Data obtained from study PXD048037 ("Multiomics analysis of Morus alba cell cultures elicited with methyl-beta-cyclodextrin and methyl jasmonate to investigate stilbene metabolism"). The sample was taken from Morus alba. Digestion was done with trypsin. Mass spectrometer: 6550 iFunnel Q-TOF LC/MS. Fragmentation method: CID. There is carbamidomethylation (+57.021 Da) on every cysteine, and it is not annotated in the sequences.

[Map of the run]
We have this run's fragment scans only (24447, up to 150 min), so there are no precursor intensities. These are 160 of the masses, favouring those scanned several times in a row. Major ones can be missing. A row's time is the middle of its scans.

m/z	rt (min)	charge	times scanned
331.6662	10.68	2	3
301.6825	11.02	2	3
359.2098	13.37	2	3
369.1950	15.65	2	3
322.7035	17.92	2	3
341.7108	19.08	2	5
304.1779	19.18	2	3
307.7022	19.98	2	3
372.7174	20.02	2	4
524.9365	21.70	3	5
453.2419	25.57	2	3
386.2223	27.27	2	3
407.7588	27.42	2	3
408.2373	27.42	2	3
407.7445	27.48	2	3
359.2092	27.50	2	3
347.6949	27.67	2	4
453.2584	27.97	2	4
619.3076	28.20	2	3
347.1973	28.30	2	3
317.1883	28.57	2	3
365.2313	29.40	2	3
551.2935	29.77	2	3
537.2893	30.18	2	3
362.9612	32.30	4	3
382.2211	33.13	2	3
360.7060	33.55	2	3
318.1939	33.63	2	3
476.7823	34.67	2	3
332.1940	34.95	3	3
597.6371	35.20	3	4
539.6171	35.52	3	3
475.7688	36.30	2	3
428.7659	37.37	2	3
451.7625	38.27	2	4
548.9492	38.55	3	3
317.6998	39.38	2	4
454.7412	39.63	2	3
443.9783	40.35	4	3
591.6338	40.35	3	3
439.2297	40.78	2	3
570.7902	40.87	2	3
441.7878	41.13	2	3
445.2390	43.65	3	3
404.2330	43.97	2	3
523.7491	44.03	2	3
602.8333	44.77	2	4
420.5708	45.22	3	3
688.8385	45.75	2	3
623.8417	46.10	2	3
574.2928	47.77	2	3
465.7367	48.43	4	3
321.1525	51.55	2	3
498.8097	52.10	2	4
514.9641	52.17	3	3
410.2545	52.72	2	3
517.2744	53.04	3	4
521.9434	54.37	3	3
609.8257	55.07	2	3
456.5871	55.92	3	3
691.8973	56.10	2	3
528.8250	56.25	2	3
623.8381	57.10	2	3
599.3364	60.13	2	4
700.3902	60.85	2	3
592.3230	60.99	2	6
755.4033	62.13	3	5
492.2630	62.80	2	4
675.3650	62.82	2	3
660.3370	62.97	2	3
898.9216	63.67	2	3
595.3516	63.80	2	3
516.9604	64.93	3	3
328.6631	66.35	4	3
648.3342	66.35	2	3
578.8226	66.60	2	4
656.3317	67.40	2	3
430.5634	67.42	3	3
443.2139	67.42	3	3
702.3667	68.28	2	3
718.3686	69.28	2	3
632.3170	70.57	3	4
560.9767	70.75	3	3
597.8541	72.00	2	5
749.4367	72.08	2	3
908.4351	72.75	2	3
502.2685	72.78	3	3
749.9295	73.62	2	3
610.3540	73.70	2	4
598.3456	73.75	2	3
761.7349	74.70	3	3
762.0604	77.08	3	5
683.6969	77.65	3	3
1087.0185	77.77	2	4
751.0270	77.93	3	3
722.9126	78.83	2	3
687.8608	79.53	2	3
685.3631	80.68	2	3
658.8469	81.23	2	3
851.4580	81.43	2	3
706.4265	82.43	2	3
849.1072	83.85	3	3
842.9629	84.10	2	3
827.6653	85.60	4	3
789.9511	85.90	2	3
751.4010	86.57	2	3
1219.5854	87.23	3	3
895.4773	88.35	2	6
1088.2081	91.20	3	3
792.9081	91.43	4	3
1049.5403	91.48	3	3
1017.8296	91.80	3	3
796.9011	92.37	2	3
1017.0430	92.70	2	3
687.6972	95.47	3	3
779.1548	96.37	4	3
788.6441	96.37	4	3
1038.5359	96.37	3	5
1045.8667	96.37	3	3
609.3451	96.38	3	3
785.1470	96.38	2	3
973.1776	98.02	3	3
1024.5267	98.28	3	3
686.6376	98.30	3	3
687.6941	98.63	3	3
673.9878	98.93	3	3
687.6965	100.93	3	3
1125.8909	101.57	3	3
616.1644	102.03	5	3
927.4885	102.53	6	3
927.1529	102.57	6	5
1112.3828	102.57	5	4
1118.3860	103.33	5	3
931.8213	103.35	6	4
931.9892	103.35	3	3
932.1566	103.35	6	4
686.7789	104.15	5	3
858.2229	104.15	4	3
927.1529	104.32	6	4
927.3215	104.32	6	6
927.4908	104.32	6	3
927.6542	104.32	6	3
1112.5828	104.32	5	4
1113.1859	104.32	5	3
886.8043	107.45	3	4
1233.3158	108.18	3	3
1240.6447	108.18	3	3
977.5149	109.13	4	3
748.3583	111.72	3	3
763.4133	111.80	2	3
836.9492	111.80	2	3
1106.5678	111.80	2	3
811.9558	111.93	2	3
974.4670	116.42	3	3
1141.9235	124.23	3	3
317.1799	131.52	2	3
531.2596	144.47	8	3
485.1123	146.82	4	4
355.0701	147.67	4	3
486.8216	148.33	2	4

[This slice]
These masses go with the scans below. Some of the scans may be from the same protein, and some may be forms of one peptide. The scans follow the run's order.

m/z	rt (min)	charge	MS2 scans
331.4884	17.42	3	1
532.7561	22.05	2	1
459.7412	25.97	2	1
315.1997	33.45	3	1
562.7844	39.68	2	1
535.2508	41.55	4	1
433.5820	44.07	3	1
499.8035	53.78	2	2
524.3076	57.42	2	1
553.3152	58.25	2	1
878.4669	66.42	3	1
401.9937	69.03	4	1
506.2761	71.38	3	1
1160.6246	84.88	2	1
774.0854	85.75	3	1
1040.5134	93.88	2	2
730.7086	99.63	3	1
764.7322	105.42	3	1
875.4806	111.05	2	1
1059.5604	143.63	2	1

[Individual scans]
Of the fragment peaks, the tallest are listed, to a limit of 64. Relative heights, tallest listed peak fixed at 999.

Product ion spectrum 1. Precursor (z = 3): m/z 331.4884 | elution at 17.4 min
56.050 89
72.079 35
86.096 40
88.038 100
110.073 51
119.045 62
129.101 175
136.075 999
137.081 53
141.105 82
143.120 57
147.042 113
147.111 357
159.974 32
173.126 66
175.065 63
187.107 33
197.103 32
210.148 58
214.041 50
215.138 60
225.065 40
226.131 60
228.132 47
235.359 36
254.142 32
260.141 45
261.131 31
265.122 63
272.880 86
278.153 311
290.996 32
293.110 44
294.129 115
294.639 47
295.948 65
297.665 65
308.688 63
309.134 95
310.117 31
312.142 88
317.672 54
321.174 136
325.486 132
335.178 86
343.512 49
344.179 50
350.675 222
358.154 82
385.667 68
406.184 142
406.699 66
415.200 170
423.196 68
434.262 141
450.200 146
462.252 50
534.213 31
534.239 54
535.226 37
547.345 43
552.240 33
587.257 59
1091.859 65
Leading candidate: YEIHGDMK (confident)
Protein: Isocitrate dehydrogenase [NAD] regulatory subunit 1 (L484_006591, W9S8T8, Morus notabilis)
Peak identities: 86.096 -> imm(L/I), 88.038 -> imm(D), 110.073 -> imm(H), 129.101 -> y1-H2O+, 136.075 -> imm(Y), 147.111 -> y1+, 260.141 -> y2-H2O+, 261.131 -> y2-NH3+, 265.122 -> a2+, 278.153 -> y2+, 293.110 -> b2+, 294.129 -> y5++, 325.486 -> prec-H2O+++, 350.675 -> y6++, 358.154 -> b6++, 406.184 -> y7-H2O++, 415.200 -> y7++, 423.196 -> internal IHGD, 450.200 -> y4+, 587.257 -> y5+

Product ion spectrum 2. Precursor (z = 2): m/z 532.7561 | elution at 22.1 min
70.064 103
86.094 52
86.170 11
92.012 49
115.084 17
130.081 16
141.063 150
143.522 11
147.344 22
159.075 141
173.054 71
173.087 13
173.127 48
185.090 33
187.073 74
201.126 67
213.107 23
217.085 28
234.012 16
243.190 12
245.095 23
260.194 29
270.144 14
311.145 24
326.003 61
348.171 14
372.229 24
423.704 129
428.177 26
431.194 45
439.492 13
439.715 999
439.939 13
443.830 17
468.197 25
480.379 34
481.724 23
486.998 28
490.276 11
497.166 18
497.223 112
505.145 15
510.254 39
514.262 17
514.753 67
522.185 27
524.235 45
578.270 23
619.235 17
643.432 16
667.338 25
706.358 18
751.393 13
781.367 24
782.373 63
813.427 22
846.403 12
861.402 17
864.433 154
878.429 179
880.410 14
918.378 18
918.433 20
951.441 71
Leading candidate: ADPNDEYLK (fairly confident)
Protein: Annexin (L484_022108, W9QYY2, Morus notabilis)
Peak identities: 70.064 -> imm(P), 86.094 -> imm(L/I), 159.075 -> a2+, 187.073 -> b2+, 260.194 -> y2+, 439.715 -> y7++, 497.223 -> y8++, 522.185 -> internal NDEY, 524.235 -> prec-NH3++, 619.235 -> internal PNDEY, 667.338 -> y5+, 781.367 -> y6+, 861.402 -> y7-NH3+, 878.429 -> y7+, 918.378 -> b8+

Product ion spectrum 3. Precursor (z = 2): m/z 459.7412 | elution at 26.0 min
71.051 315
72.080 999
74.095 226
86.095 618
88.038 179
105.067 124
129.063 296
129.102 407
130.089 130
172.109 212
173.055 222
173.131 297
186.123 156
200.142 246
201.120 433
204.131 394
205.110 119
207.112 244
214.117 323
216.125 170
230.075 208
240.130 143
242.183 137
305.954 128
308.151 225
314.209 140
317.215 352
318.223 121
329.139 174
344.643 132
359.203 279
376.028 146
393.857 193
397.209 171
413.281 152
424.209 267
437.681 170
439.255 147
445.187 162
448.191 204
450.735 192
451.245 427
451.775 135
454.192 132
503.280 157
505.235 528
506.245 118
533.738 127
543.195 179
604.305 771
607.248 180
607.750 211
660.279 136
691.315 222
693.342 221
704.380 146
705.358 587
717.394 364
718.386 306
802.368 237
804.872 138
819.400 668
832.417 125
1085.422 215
Leading candidate: VNDLCGIK (fairly confident)
Protein: 26S protease regulatory subunit 7 (L484_017980, W9R261, Morus notabilis)
Peak identities: 72.080 -> imm(V), 86.095 -> imm(L/I), 88.038 -> imm(D), 129.102 -> y1-H2O+, 186.123 -> a2+, 214.117 -> b2+, 242.183 -> y2-H2O+, 317.215 -> y3+, 329.139 -> b3+, 424.209 -> b4-H2O+, 450.735 -> prec-H2O++, 705.358 -> y6+, 802.368 -> y7-NH3+, 819.400 -> y7+

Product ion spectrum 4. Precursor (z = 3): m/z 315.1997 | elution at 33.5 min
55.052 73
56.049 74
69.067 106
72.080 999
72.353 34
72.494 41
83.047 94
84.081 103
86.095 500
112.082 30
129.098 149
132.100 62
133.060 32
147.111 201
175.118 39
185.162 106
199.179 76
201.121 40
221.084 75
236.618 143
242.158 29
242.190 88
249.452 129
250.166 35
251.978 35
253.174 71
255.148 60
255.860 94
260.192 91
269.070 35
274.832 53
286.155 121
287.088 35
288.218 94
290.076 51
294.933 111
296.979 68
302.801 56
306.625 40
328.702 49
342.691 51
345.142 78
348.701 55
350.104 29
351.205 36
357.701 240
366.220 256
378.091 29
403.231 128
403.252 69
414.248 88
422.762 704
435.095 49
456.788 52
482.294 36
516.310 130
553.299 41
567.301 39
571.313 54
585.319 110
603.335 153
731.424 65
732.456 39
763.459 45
Leading candidate: VLKDDLLK (fairly confident)
Protein: Dihydrolipoamide acetyltransferase component of pyruvate dehydrogenase complex (L484_007206, W9S1D3, Morus notabilis)
Peak identities: 72.080 -> imm(V), 84.081 -> imm(K-NH3), 86.095 -> imm(L/I), 147.111 -> y1+, 185.162 -> a2+, 260.192 -> y2+, 286.155 -> b5++, 357.701 -> y6-NH3++, 366.220 -> y6++, 414.248 -> y7-NH3++, 422.762 -> y7++, 553.299 -> b5-H2O+, 571.313 -> b5+, 585.319 -> y5-H2O+, 603.335 -> y5+, 731.424 -> y6+

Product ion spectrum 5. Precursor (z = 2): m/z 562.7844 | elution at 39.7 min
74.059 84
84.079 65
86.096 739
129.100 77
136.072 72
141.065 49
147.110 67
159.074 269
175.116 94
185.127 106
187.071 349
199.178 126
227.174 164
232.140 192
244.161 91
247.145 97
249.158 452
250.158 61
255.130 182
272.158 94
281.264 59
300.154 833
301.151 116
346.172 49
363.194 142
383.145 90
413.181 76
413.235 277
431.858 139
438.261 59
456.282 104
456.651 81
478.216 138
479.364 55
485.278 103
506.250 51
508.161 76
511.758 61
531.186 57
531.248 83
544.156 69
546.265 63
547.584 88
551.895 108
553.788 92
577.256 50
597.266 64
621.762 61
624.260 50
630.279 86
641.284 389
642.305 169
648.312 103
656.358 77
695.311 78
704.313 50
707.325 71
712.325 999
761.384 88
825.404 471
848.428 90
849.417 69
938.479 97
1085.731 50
Leading candidate: DALLAYDSTR (confident)
Protein: Annexin (L484_022108, W9QYY2, Morus notabilis)
Peak identities: 74.059 -> imm(T), 86.096 -> imm(L/I), 136.072 -> imm(Y), 159.074 -> a2+, 175.116 -> y1+, 185.127 -> internal AL, 187.071 -> b2+, 199.178 -> internal LL-CO, 227.174 -> internal LL, 272.158 -> a3+, 300.154 -> b3+, 346.172 -> y3-NH3+, 363.194 -> y3+, 413.235 -> b4+, 478.216 -> y4+, 553.788 -> prec-H2O++, 624.260 -> y5-NH3+, 641.284 -> y5+, 695.311 -> y6-NH3+, 712.325 -> y6+, 825.404 -> y7+, 938.479 -> y8+

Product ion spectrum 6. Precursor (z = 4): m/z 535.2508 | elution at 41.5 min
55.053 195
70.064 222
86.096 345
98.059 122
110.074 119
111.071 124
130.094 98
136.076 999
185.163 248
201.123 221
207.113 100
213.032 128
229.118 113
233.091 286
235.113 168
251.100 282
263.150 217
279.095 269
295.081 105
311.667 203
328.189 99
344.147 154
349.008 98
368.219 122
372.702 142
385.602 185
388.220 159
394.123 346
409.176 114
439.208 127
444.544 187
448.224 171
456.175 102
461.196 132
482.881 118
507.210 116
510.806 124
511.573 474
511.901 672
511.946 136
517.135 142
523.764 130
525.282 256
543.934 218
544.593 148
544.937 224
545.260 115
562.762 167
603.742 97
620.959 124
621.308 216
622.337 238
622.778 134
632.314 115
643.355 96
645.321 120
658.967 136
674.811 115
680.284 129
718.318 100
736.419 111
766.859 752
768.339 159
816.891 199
Leading candidate: not identified

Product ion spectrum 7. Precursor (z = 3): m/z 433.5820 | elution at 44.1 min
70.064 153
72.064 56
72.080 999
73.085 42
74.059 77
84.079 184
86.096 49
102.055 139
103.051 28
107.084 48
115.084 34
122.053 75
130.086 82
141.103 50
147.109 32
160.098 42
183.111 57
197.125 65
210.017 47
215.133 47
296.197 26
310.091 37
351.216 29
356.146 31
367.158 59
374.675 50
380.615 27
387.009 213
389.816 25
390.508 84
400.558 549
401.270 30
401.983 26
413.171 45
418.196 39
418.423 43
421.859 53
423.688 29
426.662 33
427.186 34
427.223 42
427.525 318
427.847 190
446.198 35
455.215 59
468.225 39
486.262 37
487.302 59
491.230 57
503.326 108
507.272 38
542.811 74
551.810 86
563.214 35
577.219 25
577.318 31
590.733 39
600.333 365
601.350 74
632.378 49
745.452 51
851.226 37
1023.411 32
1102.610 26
Leading candidate: VPEEVLESIRK (confident)
Protein: Isocitrate dehydrogenase [NAD] regulatory subunit 1 (L484_006591, W9S8T8, Morus notabilis)
Peak identities: 70.064 -> imm(P), 72.080 -> imm(V), 73.085 -> imm(V) isotope, 74.059 -> y1++, 84.079 -> imm(K-NH3), 86.096 -> imm(L/I), 102.055 -> imm(E), 130.086 -> y1-NH3+, 197.125 -> b2+, 356.146 -> internal PEE, 400.558 -> y10+++, 455.215 -> b4+, 503.326 -> y4+, 542.811 -> y9-H2O++, 551.810 -> y9++, 600.333 -> y10++, 632.378 -> y5+, 745.452 -> y6+, 1102.610 -> y9+

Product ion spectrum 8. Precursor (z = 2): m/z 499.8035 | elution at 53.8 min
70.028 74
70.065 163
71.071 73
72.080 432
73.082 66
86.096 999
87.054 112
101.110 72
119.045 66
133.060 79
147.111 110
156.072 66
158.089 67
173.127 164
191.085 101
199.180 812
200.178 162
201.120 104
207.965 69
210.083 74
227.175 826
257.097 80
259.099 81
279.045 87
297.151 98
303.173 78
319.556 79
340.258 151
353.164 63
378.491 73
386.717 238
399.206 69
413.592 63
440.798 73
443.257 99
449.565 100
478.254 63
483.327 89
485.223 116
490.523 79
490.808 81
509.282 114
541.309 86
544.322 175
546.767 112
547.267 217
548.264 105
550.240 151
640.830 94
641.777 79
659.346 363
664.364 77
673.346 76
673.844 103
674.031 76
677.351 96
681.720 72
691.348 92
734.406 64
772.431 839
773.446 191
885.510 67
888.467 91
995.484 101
Leading candidate: LLLDLQQR (confident)
Protein: Chaperone surA (L484_004376, W9RAX5, Morus notabilis)
Peak identities: 86.096 -> imm(L/I), 199.180 -> a2+, 227.175 -> b2+, 303.173 -> y2+, 340.258 -> b3+, 386.717 -> y6++, 443.257 -> y7++, 544.322 -> y4+, 659.346 -> y5+, 772.431 -> y6+, 885.510 -> y7+

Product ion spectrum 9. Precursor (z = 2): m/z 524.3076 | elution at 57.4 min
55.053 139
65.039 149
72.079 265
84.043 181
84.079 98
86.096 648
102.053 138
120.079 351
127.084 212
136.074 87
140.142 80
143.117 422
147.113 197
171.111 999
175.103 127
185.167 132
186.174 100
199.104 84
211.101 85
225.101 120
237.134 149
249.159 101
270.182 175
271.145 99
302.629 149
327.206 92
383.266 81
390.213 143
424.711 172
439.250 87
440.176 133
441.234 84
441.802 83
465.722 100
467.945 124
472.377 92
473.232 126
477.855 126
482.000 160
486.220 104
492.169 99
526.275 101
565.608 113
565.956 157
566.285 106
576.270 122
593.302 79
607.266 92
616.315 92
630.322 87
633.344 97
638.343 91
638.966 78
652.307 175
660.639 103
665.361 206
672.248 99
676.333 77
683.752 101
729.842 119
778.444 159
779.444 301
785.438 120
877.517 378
Leading candidate: AVVINVTGFK (fairly confident)
Protein: Pyrrolidone-carboxylate peptidase (L484_027751, W9S1N9, Morus notabilis)
Peak identities: 72.079 -> imm(V), 86.096 -> imm(L/I), 120.079 -> imm(F), 143.117 -> a2+, 147.113 -> y1+, 171.111 -> b2+, 270.182 -> b3+, 383.266 -> b4+, 665.361 -> y6+, 778.444 -> y7+, 877.517 -> y8+

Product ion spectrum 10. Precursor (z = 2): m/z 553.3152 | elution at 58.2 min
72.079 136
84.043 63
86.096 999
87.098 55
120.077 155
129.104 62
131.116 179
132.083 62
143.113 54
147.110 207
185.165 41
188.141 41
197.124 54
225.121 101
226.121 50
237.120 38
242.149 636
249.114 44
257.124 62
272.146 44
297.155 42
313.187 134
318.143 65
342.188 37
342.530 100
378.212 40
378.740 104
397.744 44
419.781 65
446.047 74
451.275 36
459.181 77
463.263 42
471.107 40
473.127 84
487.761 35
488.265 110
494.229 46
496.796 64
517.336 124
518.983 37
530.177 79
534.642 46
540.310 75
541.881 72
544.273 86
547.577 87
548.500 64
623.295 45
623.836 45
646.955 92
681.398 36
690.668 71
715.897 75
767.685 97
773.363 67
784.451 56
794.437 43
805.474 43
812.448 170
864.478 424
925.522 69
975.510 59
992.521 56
Leading candidate: IQAFEGISIK (fairly confident)
Protein: RCC1-like domain-containing protein (L484_007908, W9R334, Morus notabilis)
Peak identities: 84.043 -> imm(E-H2O), 86.096 -> imm(L/I), 87.098 -> imm(L/I) isotope, 147.110 -> y1+, 225.121 -> b2-NH3+, 242.149 -> b2+, 313.187 -> b3+, 487.761 -> y9-H2O++, 488.265 -> y9-NH3++, 517.336 -> y5+, 864.478 -> y8+, 975.510 -> y9-NH3+

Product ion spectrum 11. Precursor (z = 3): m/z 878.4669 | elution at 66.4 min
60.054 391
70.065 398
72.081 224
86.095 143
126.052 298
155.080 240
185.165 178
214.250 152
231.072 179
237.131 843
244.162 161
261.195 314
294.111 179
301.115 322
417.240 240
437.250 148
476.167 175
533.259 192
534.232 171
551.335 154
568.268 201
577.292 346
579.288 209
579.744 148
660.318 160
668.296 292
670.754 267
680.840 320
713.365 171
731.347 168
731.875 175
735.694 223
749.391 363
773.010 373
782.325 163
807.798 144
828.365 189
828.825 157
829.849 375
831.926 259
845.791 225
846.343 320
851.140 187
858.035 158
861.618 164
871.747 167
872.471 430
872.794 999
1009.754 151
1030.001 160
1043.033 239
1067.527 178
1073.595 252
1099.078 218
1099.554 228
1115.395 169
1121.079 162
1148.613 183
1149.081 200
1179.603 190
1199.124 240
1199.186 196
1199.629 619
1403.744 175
Leading candidate: no peptide assigned

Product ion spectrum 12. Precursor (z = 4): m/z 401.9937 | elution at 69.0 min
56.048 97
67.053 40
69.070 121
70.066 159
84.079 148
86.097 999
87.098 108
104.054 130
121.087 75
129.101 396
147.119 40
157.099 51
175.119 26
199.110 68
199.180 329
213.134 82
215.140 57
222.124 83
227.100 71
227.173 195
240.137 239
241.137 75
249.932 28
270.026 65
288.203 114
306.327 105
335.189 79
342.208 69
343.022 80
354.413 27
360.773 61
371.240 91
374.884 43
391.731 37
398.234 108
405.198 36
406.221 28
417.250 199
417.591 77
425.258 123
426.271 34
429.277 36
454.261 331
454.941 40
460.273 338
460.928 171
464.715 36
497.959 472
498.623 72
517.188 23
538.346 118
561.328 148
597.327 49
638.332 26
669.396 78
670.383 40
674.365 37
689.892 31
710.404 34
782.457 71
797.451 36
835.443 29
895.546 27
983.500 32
Leading candidate: LIEKPELLMLHLR (confident)
Protein: Dihydrolipoamide acetyltransferase component of pyruvate dehydrogenase complex (L484_007206, W9S1D3, Morus notabilis)
Peak identities: 70.066 -> imm(P), 84.079 -> imm(K-NH3), 86.097 -> imm(L/I), 87.098 -> imm(L/I) isotope, 104.054 -> imm(M), 175.119 -> y1+, 199.180 -> a2+, 213.134 -> y3++, 227.100 -> internal PE, 227.173 -> b2+, 288.203 -> y2+, 342.208 -> y8+++, 417.250 -> y10+++, 425.258 -> y3+, 460.273 -> y11+++, 497.959 -> y12+++, 538.346 -> y4+, 561.328 -> y9++, 669.396 -> y5+, 689.892 -> y11++, 710.404 -> b6+, 782.457 -> y6+, 895.546 -> y7+

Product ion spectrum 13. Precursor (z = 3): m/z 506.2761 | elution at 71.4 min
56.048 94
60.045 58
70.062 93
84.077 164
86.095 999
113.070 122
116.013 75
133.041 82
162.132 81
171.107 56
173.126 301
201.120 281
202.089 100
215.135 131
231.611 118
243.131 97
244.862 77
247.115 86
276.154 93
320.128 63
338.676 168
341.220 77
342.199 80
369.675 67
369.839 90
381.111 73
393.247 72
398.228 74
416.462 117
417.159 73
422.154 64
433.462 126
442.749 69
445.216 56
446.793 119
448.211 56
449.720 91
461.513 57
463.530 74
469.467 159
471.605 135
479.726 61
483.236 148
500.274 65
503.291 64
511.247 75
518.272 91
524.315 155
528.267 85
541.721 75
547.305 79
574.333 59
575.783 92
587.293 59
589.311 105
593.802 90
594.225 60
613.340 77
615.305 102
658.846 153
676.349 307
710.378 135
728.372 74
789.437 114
Leading candidate: TGWRNILDCILR (leaning)
Protein: Pattern formation protein (L484_025358, W9RAE1, Morus notabilis), if the peptide is right
Peak identities: 86.095 -> imm(L/I), 338.676 -> y5++, 341.220 -> internal NIL, 442.749 -> y7-H2O++, 500.274 -> prec-H2O+++, 615.305 -> b5+, 676.349 -> y5+, 710.378 -> b6-H2O+, 728.372 -> b6+, 789.437 -> y6+

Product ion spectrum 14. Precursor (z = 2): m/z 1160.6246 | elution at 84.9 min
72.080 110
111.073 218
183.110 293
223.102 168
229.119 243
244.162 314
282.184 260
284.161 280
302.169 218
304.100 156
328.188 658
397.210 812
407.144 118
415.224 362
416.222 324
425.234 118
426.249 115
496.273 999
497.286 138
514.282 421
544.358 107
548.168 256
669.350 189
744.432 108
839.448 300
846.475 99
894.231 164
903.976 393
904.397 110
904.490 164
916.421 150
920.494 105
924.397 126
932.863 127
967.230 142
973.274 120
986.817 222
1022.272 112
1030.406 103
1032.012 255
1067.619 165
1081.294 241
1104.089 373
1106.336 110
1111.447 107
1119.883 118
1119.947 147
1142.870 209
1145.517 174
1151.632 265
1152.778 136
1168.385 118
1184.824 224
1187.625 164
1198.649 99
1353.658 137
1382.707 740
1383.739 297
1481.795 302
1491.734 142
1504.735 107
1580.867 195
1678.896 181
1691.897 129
Leading candidate: (+42.01)-ATLSVPEVVPSPLEDAEQLRK (confident)
Protein: Annexin (L484_022108, W9QYY2, Morus notabilis)
Peak identities: 72.080 -> imm(V), 229.119 -> internal EV, 284.161 -> internal SVP, 302.169 -> internal TLS, 328.188 -> b3+, 397.210 -> b4-H2O+, 415.224 -> b4+, 496.273 -> b5-H2O+, 514.282 -> b5+, 544.358 -> y4+, 744.432 -> y6+, 839.448 -> b8+, 903.976 -> y16++, 920.494 -> b9-H2O+, 1104.089 -> y20++, 1151.632 -> prec-H2O++, 1198.649 -> y10+, 1382.707 -> y12+, 1481.795 -> y13+, 1580.867 -> y14+, 1691.897 -> y15-H2O+

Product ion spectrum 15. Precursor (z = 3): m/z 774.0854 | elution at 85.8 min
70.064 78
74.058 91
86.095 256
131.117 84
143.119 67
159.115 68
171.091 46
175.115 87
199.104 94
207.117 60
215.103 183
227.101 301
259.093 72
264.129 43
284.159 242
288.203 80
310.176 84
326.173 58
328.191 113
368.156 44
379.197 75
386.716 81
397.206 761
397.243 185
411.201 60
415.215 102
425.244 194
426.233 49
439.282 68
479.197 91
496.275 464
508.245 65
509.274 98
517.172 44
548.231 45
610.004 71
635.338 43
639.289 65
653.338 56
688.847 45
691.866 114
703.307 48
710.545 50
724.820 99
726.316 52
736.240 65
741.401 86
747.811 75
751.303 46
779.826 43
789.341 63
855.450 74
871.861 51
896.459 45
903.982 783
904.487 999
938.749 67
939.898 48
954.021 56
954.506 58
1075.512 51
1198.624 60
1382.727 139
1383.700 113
Same neutral mass as scan 14, in a different charge state. Shared peaks include scan 14's b3+, b4+, y10+, y12+ and y16++.
Leading candidate: (+42.01)-ATLSVPEVVPSPLEDAEQLRK (fairly confident)
Protein: Annexin (L484_022108, W9QYY2, Morus notabilis)
Peak identities: 70.064 -> imm(P), 86.095 -> imm(L/I), 215.103 -> b2+, 227.101 -> internal PE, 284.159 -> internal SVP, 310.176 -> b3-H2O+, 326.173 -> internal VPE, 328.191 -> b3+, 397.206 -> b4-H2O+, 397.243 -> internal LSVP, 415.215 -> b4+, 496.275 -> b5-H2O+, 691.866 -> y12++, 741.401 -> y13++, 855.450 -> y15++, 903.982 -> y16++, 904.487 -> y16++ isotope, 1198.624 -> y10+, 1382.727 -> y12+

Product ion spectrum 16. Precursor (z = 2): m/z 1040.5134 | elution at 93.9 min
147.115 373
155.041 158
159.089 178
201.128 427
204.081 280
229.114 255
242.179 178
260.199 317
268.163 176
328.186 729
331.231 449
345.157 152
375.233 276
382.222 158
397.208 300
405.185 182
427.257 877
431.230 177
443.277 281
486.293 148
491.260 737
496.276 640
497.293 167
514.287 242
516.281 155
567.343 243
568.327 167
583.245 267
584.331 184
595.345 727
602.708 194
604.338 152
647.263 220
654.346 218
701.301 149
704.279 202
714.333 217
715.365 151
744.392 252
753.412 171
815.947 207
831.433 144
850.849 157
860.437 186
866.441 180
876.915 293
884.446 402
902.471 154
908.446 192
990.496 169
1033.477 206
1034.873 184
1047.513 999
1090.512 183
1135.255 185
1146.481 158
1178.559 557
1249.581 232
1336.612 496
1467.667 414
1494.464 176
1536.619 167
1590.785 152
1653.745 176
Leading candidate: DLVVSVMSAMGEEQICALK (confident)
Protein: Eukaryotic translation initiation factor 5A (L484_015229, W9S2P4, Morus notabilis)
Peak identities: 147.115 -> y1+, 229.114 -> b2+, 260.199 -> y2+, 328.186 -> b3+, 331.231 -> y3+, 345.157 -> internal ICA, 427.257 -> b4+, 486.293 -> a5+, 491.260 -> y4+, 496.276 -> b5-H2O+, 514.287 -> b5+, 595.345 -> b6-H2O+, 604.338 -> y5+, 744.392 -> b7+, 831.433 -> b8+, 876.915 -> y16++, 884.446 -> b9-H2O+, 902.471 -> b9+, 990.496 -> y8+, 1047.513 -> y9+, 1090.512 -> b11+, 1178.559 -> y10+, 1249.581 -> y11+, 1336.612 -> y12+, 1467.667 -> y13+, 1653.745 -> y15+

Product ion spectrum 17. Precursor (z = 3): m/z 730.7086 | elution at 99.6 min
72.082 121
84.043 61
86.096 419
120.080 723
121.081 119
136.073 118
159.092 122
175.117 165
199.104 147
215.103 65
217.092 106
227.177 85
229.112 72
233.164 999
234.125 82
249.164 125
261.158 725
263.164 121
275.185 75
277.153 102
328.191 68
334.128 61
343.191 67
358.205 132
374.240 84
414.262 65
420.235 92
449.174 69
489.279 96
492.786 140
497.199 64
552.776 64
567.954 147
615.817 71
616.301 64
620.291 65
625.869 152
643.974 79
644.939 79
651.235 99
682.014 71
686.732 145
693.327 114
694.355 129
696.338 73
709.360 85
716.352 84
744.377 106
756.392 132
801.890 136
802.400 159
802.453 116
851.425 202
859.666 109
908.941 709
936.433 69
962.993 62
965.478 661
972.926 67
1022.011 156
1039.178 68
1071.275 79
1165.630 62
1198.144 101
Leading candidate: FLIDVDAWMDLRPAGLSDR (confident)
Protein: 7,8-dihydroneopterin aldolase (L484_005524, W9QPY2, Morus notabilis)
Peak identities: 72.082 -> imm(V), 86.096 -> imm(L/I), 120.080 -> imm(F), 159.092 -> imm(W), 175.117 -> y1+, 215.103 -> internal DV, 227.177 -> internal LI, 233.164 -> a2+, 261.158 -> b2+, 374.240 -> b3+, 489.279 -> b4+, 492.786 -> y9++, 615.817 -> y11++, 744.377 -> y13++, 756.392 -> b7-H2O+, 801.890 -> y14++, 851.425 -> y15++, 908.941 -> y16++, 965.478 -> y17++, 1022.011 -> y18++

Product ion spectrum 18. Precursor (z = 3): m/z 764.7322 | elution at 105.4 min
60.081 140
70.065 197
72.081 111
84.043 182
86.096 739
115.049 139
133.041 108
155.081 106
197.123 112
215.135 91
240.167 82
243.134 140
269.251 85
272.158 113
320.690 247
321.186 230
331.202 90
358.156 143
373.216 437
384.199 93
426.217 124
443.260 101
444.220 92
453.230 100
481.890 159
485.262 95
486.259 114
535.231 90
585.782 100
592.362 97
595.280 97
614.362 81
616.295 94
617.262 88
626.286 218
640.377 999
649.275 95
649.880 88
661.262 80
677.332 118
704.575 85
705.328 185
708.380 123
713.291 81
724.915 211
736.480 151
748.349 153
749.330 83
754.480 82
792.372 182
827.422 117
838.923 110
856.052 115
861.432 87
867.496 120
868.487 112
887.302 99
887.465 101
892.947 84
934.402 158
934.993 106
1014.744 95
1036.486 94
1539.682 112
Leading candidate: ELDLYASLVNCFNLPGLPTR (fairly confident)
Protein: Isocitrate dehydrogenase [NAD] regulatory subunit 1 (L484_006591, W9S8T8, Morus notabilis)
Peak identities: 70.065 -> imm(P), 72.081 -> imm(V), 84.043 -> imm(E-H2O), 86.096 -> imm(L/I), 133.041 -> imm(C(cam)), 215.135 -> a2+, 243.134 -> b2+, 272.158 -> internal ASL, 320.690 -> y6++, 358.156 -> b3+, 373.216 -> y3+, 453.230 -> b4-H2O+, 535.231 -> internal CFNL, 616.295 -> b5-H2O+, 640.377 -> y6+, 792.372 -> b7+, 867.496 -> y8+, 1539.682 -> b13+

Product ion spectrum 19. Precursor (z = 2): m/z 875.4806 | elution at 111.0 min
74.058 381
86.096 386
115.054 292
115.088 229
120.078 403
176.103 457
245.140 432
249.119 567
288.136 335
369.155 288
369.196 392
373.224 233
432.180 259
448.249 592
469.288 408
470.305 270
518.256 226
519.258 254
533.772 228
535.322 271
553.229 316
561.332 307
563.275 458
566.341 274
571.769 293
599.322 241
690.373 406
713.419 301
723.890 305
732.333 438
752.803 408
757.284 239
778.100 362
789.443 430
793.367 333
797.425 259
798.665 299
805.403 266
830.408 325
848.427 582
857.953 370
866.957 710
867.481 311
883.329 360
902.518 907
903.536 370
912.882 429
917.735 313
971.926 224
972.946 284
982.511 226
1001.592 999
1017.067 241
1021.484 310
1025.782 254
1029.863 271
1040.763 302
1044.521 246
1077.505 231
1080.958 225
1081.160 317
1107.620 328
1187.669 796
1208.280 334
Leading candidate: FTSNLWVLVEIATTR (confident)
Protein: Annexin (L484_022108, W9QYY2, Morus notabilis)
Peak identities: 74.058 -> imm(T), 86.096 -> imm(L/I), 120.078 -> imm(F), 249.119 -> b2+, 432.180 -> b4-H2O+, 448.249 -> y4+, 561.332 -> y5+, 563.275 -> b5+, 690.373 -> y6+, 732.333 -> b6-NH3+, 789.443 -> y7+, 830.408 -> b7-H2O+, 848.427 -> b7+, 866.957 -> prec-NH3++, 902.518 -> y8+, 1001.592 -> y9+, 1187.669 -> y10+

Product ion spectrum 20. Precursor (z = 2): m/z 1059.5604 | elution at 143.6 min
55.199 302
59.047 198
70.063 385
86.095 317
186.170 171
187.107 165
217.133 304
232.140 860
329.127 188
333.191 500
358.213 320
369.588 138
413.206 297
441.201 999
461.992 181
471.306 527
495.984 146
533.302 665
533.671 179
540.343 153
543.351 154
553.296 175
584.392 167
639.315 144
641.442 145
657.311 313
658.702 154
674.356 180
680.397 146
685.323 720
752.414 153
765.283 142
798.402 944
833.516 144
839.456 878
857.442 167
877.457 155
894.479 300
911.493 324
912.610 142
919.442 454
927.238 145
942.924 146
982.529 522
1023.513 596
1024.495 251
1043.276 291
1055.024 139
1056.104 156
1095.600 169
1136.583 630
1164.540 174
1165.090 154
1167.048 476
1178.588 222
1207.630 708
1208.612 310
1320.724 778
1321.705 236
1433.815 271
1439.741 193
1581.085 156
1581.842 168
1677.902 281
Leading candidate: (-17.03)-QTDLPFLLAIEDVFSITGR (confident)
Protein: Elongation factor Tu (L484_001831, W9S434, Morus notabilis)
Peak identities: 70.063 -> imm(P), 86.095 -> imm(L/I), 232.140 -> y2+, 333.191 -> y3+, 358.213 -> internal LPF, 413.206 -> a4+, 441.201 -> b4+, 533.302 -> y5+, 685.323 -> b6+, 798.402 -> b7+, 839.456 -> y15++, 877.457 -> y8-NH3+, 894.479 -> y8+, 911.493 -> b8+, 982.529 -> b9+, 1023.513 -> y9+, 1095.600 -> b10+, 1136.583 -> y10+, 1207.630 -> y11+, 1320.724 -> y12+, 1433.815 -> y13+, 1677.902 -> y15+

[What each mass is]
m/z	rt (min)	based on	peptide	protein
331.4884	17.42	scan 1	YEIHGDMK	Isocitrate dehydrogenase [NAD] regulatory subunit 1 (W9S8T8)
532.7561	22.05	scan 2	ADPNDEYLK	Annexin (W9QYY2)
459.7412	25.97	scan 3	VNDLCGIK	26S protease regulatory subunit 7 (W9R261)
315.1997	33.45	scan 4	VLKDDLLK	Dihydrolipoamide acetyltransferase component of pyruvate dehydrogenase complex (W9S1D3)
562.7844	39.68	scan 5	DALLAYDSTR	Annexin (W9QYY2)
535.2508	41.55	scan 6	unknown	-
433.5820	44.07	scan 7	VPEEVLESIRK	Isocitrate dehydrogenase [NAD] regulatory subunit 1 (W9S8T8)
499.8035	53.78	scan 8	LLLDLQQR	Chaperone surA (W9RAX5)
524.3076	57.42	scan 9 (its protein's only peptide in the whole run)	AVVINVTGFK	Pyrrolidone-carboxylate peptidase (W9S1N9) (rests on one peptide)
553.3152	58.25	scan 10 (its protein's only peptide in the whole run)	IQAFEGISIK	RCC1-like domain-containing protein (W9R334) (rests on one peptide)
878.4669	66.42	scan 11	unknown	-
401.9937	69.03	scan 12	LIEKPELLMLHLR	Dihydrolipoamide acetyltransferase component of pyruvate dehydrogenase complex (W9S1D3)
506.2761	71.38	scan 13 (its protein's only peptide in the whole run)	TGWRNILDCILR (uncertain)	Pattern formation protein (W9RAE1), if the peptide is right (rests on one peptide)
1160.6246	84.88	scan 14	(+42.01)-ATLSVPEVVPSPLEDAEQLRK	Annexin (W9QYY2)
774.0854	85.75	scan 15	(+42.01)-ATLSVPEVVPSPLEDAEQLRK	Annexin (W9QYY2)
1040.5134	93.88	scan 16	DLVVSVMSAMGEEQICALK	Eukaryotic translation initiation factor 5A (W9S2P4)
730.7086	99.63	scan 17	FLIDVDAWMDLRPAGLSDR	7,8-dihydroneopterin aldolase (W9QPY2)
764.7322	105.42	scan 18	ELDLYASLVNCFNLPGLPTR	Isocitrate dehydrogenase [NAD] regulatory subunit 1 (W9S8T8)
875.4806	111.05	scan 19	FTSNLWVLVEIATTR	Annexin (W9QYY2)
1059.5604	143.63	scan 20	(-17.03)-QTDLPFLLAIEDVFSITGR	Elongation factor Tu (W9S434)

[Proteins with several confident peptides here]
- Scans 1, 7 and 18: 3 peptides of Isocitrate dehydrogenase [NAD] regulatory subunit 1 (L484_006591, W9S8T8, Morus notabilis). These scans cover residues 71-78, 80-90 and 117-136 of its 366 residues.
- Scans 2, 5, 14, 15 and 19: 4 peptides of Annexin (L484_022108, W9QYY2, Morus notabilis). These scans cover residues 2-22, 88-97, 99-113 and 222-230 of its 316 residues.
- Scans 4 and 12: 2 peptides of Dihydrolipoamide acetyltransferase component of pyruvate dehydrogenase complex (L484_007206, W9S1D3, Morus notabilis). These scans cover residues 233-240 and 481-493 of its 493 residues.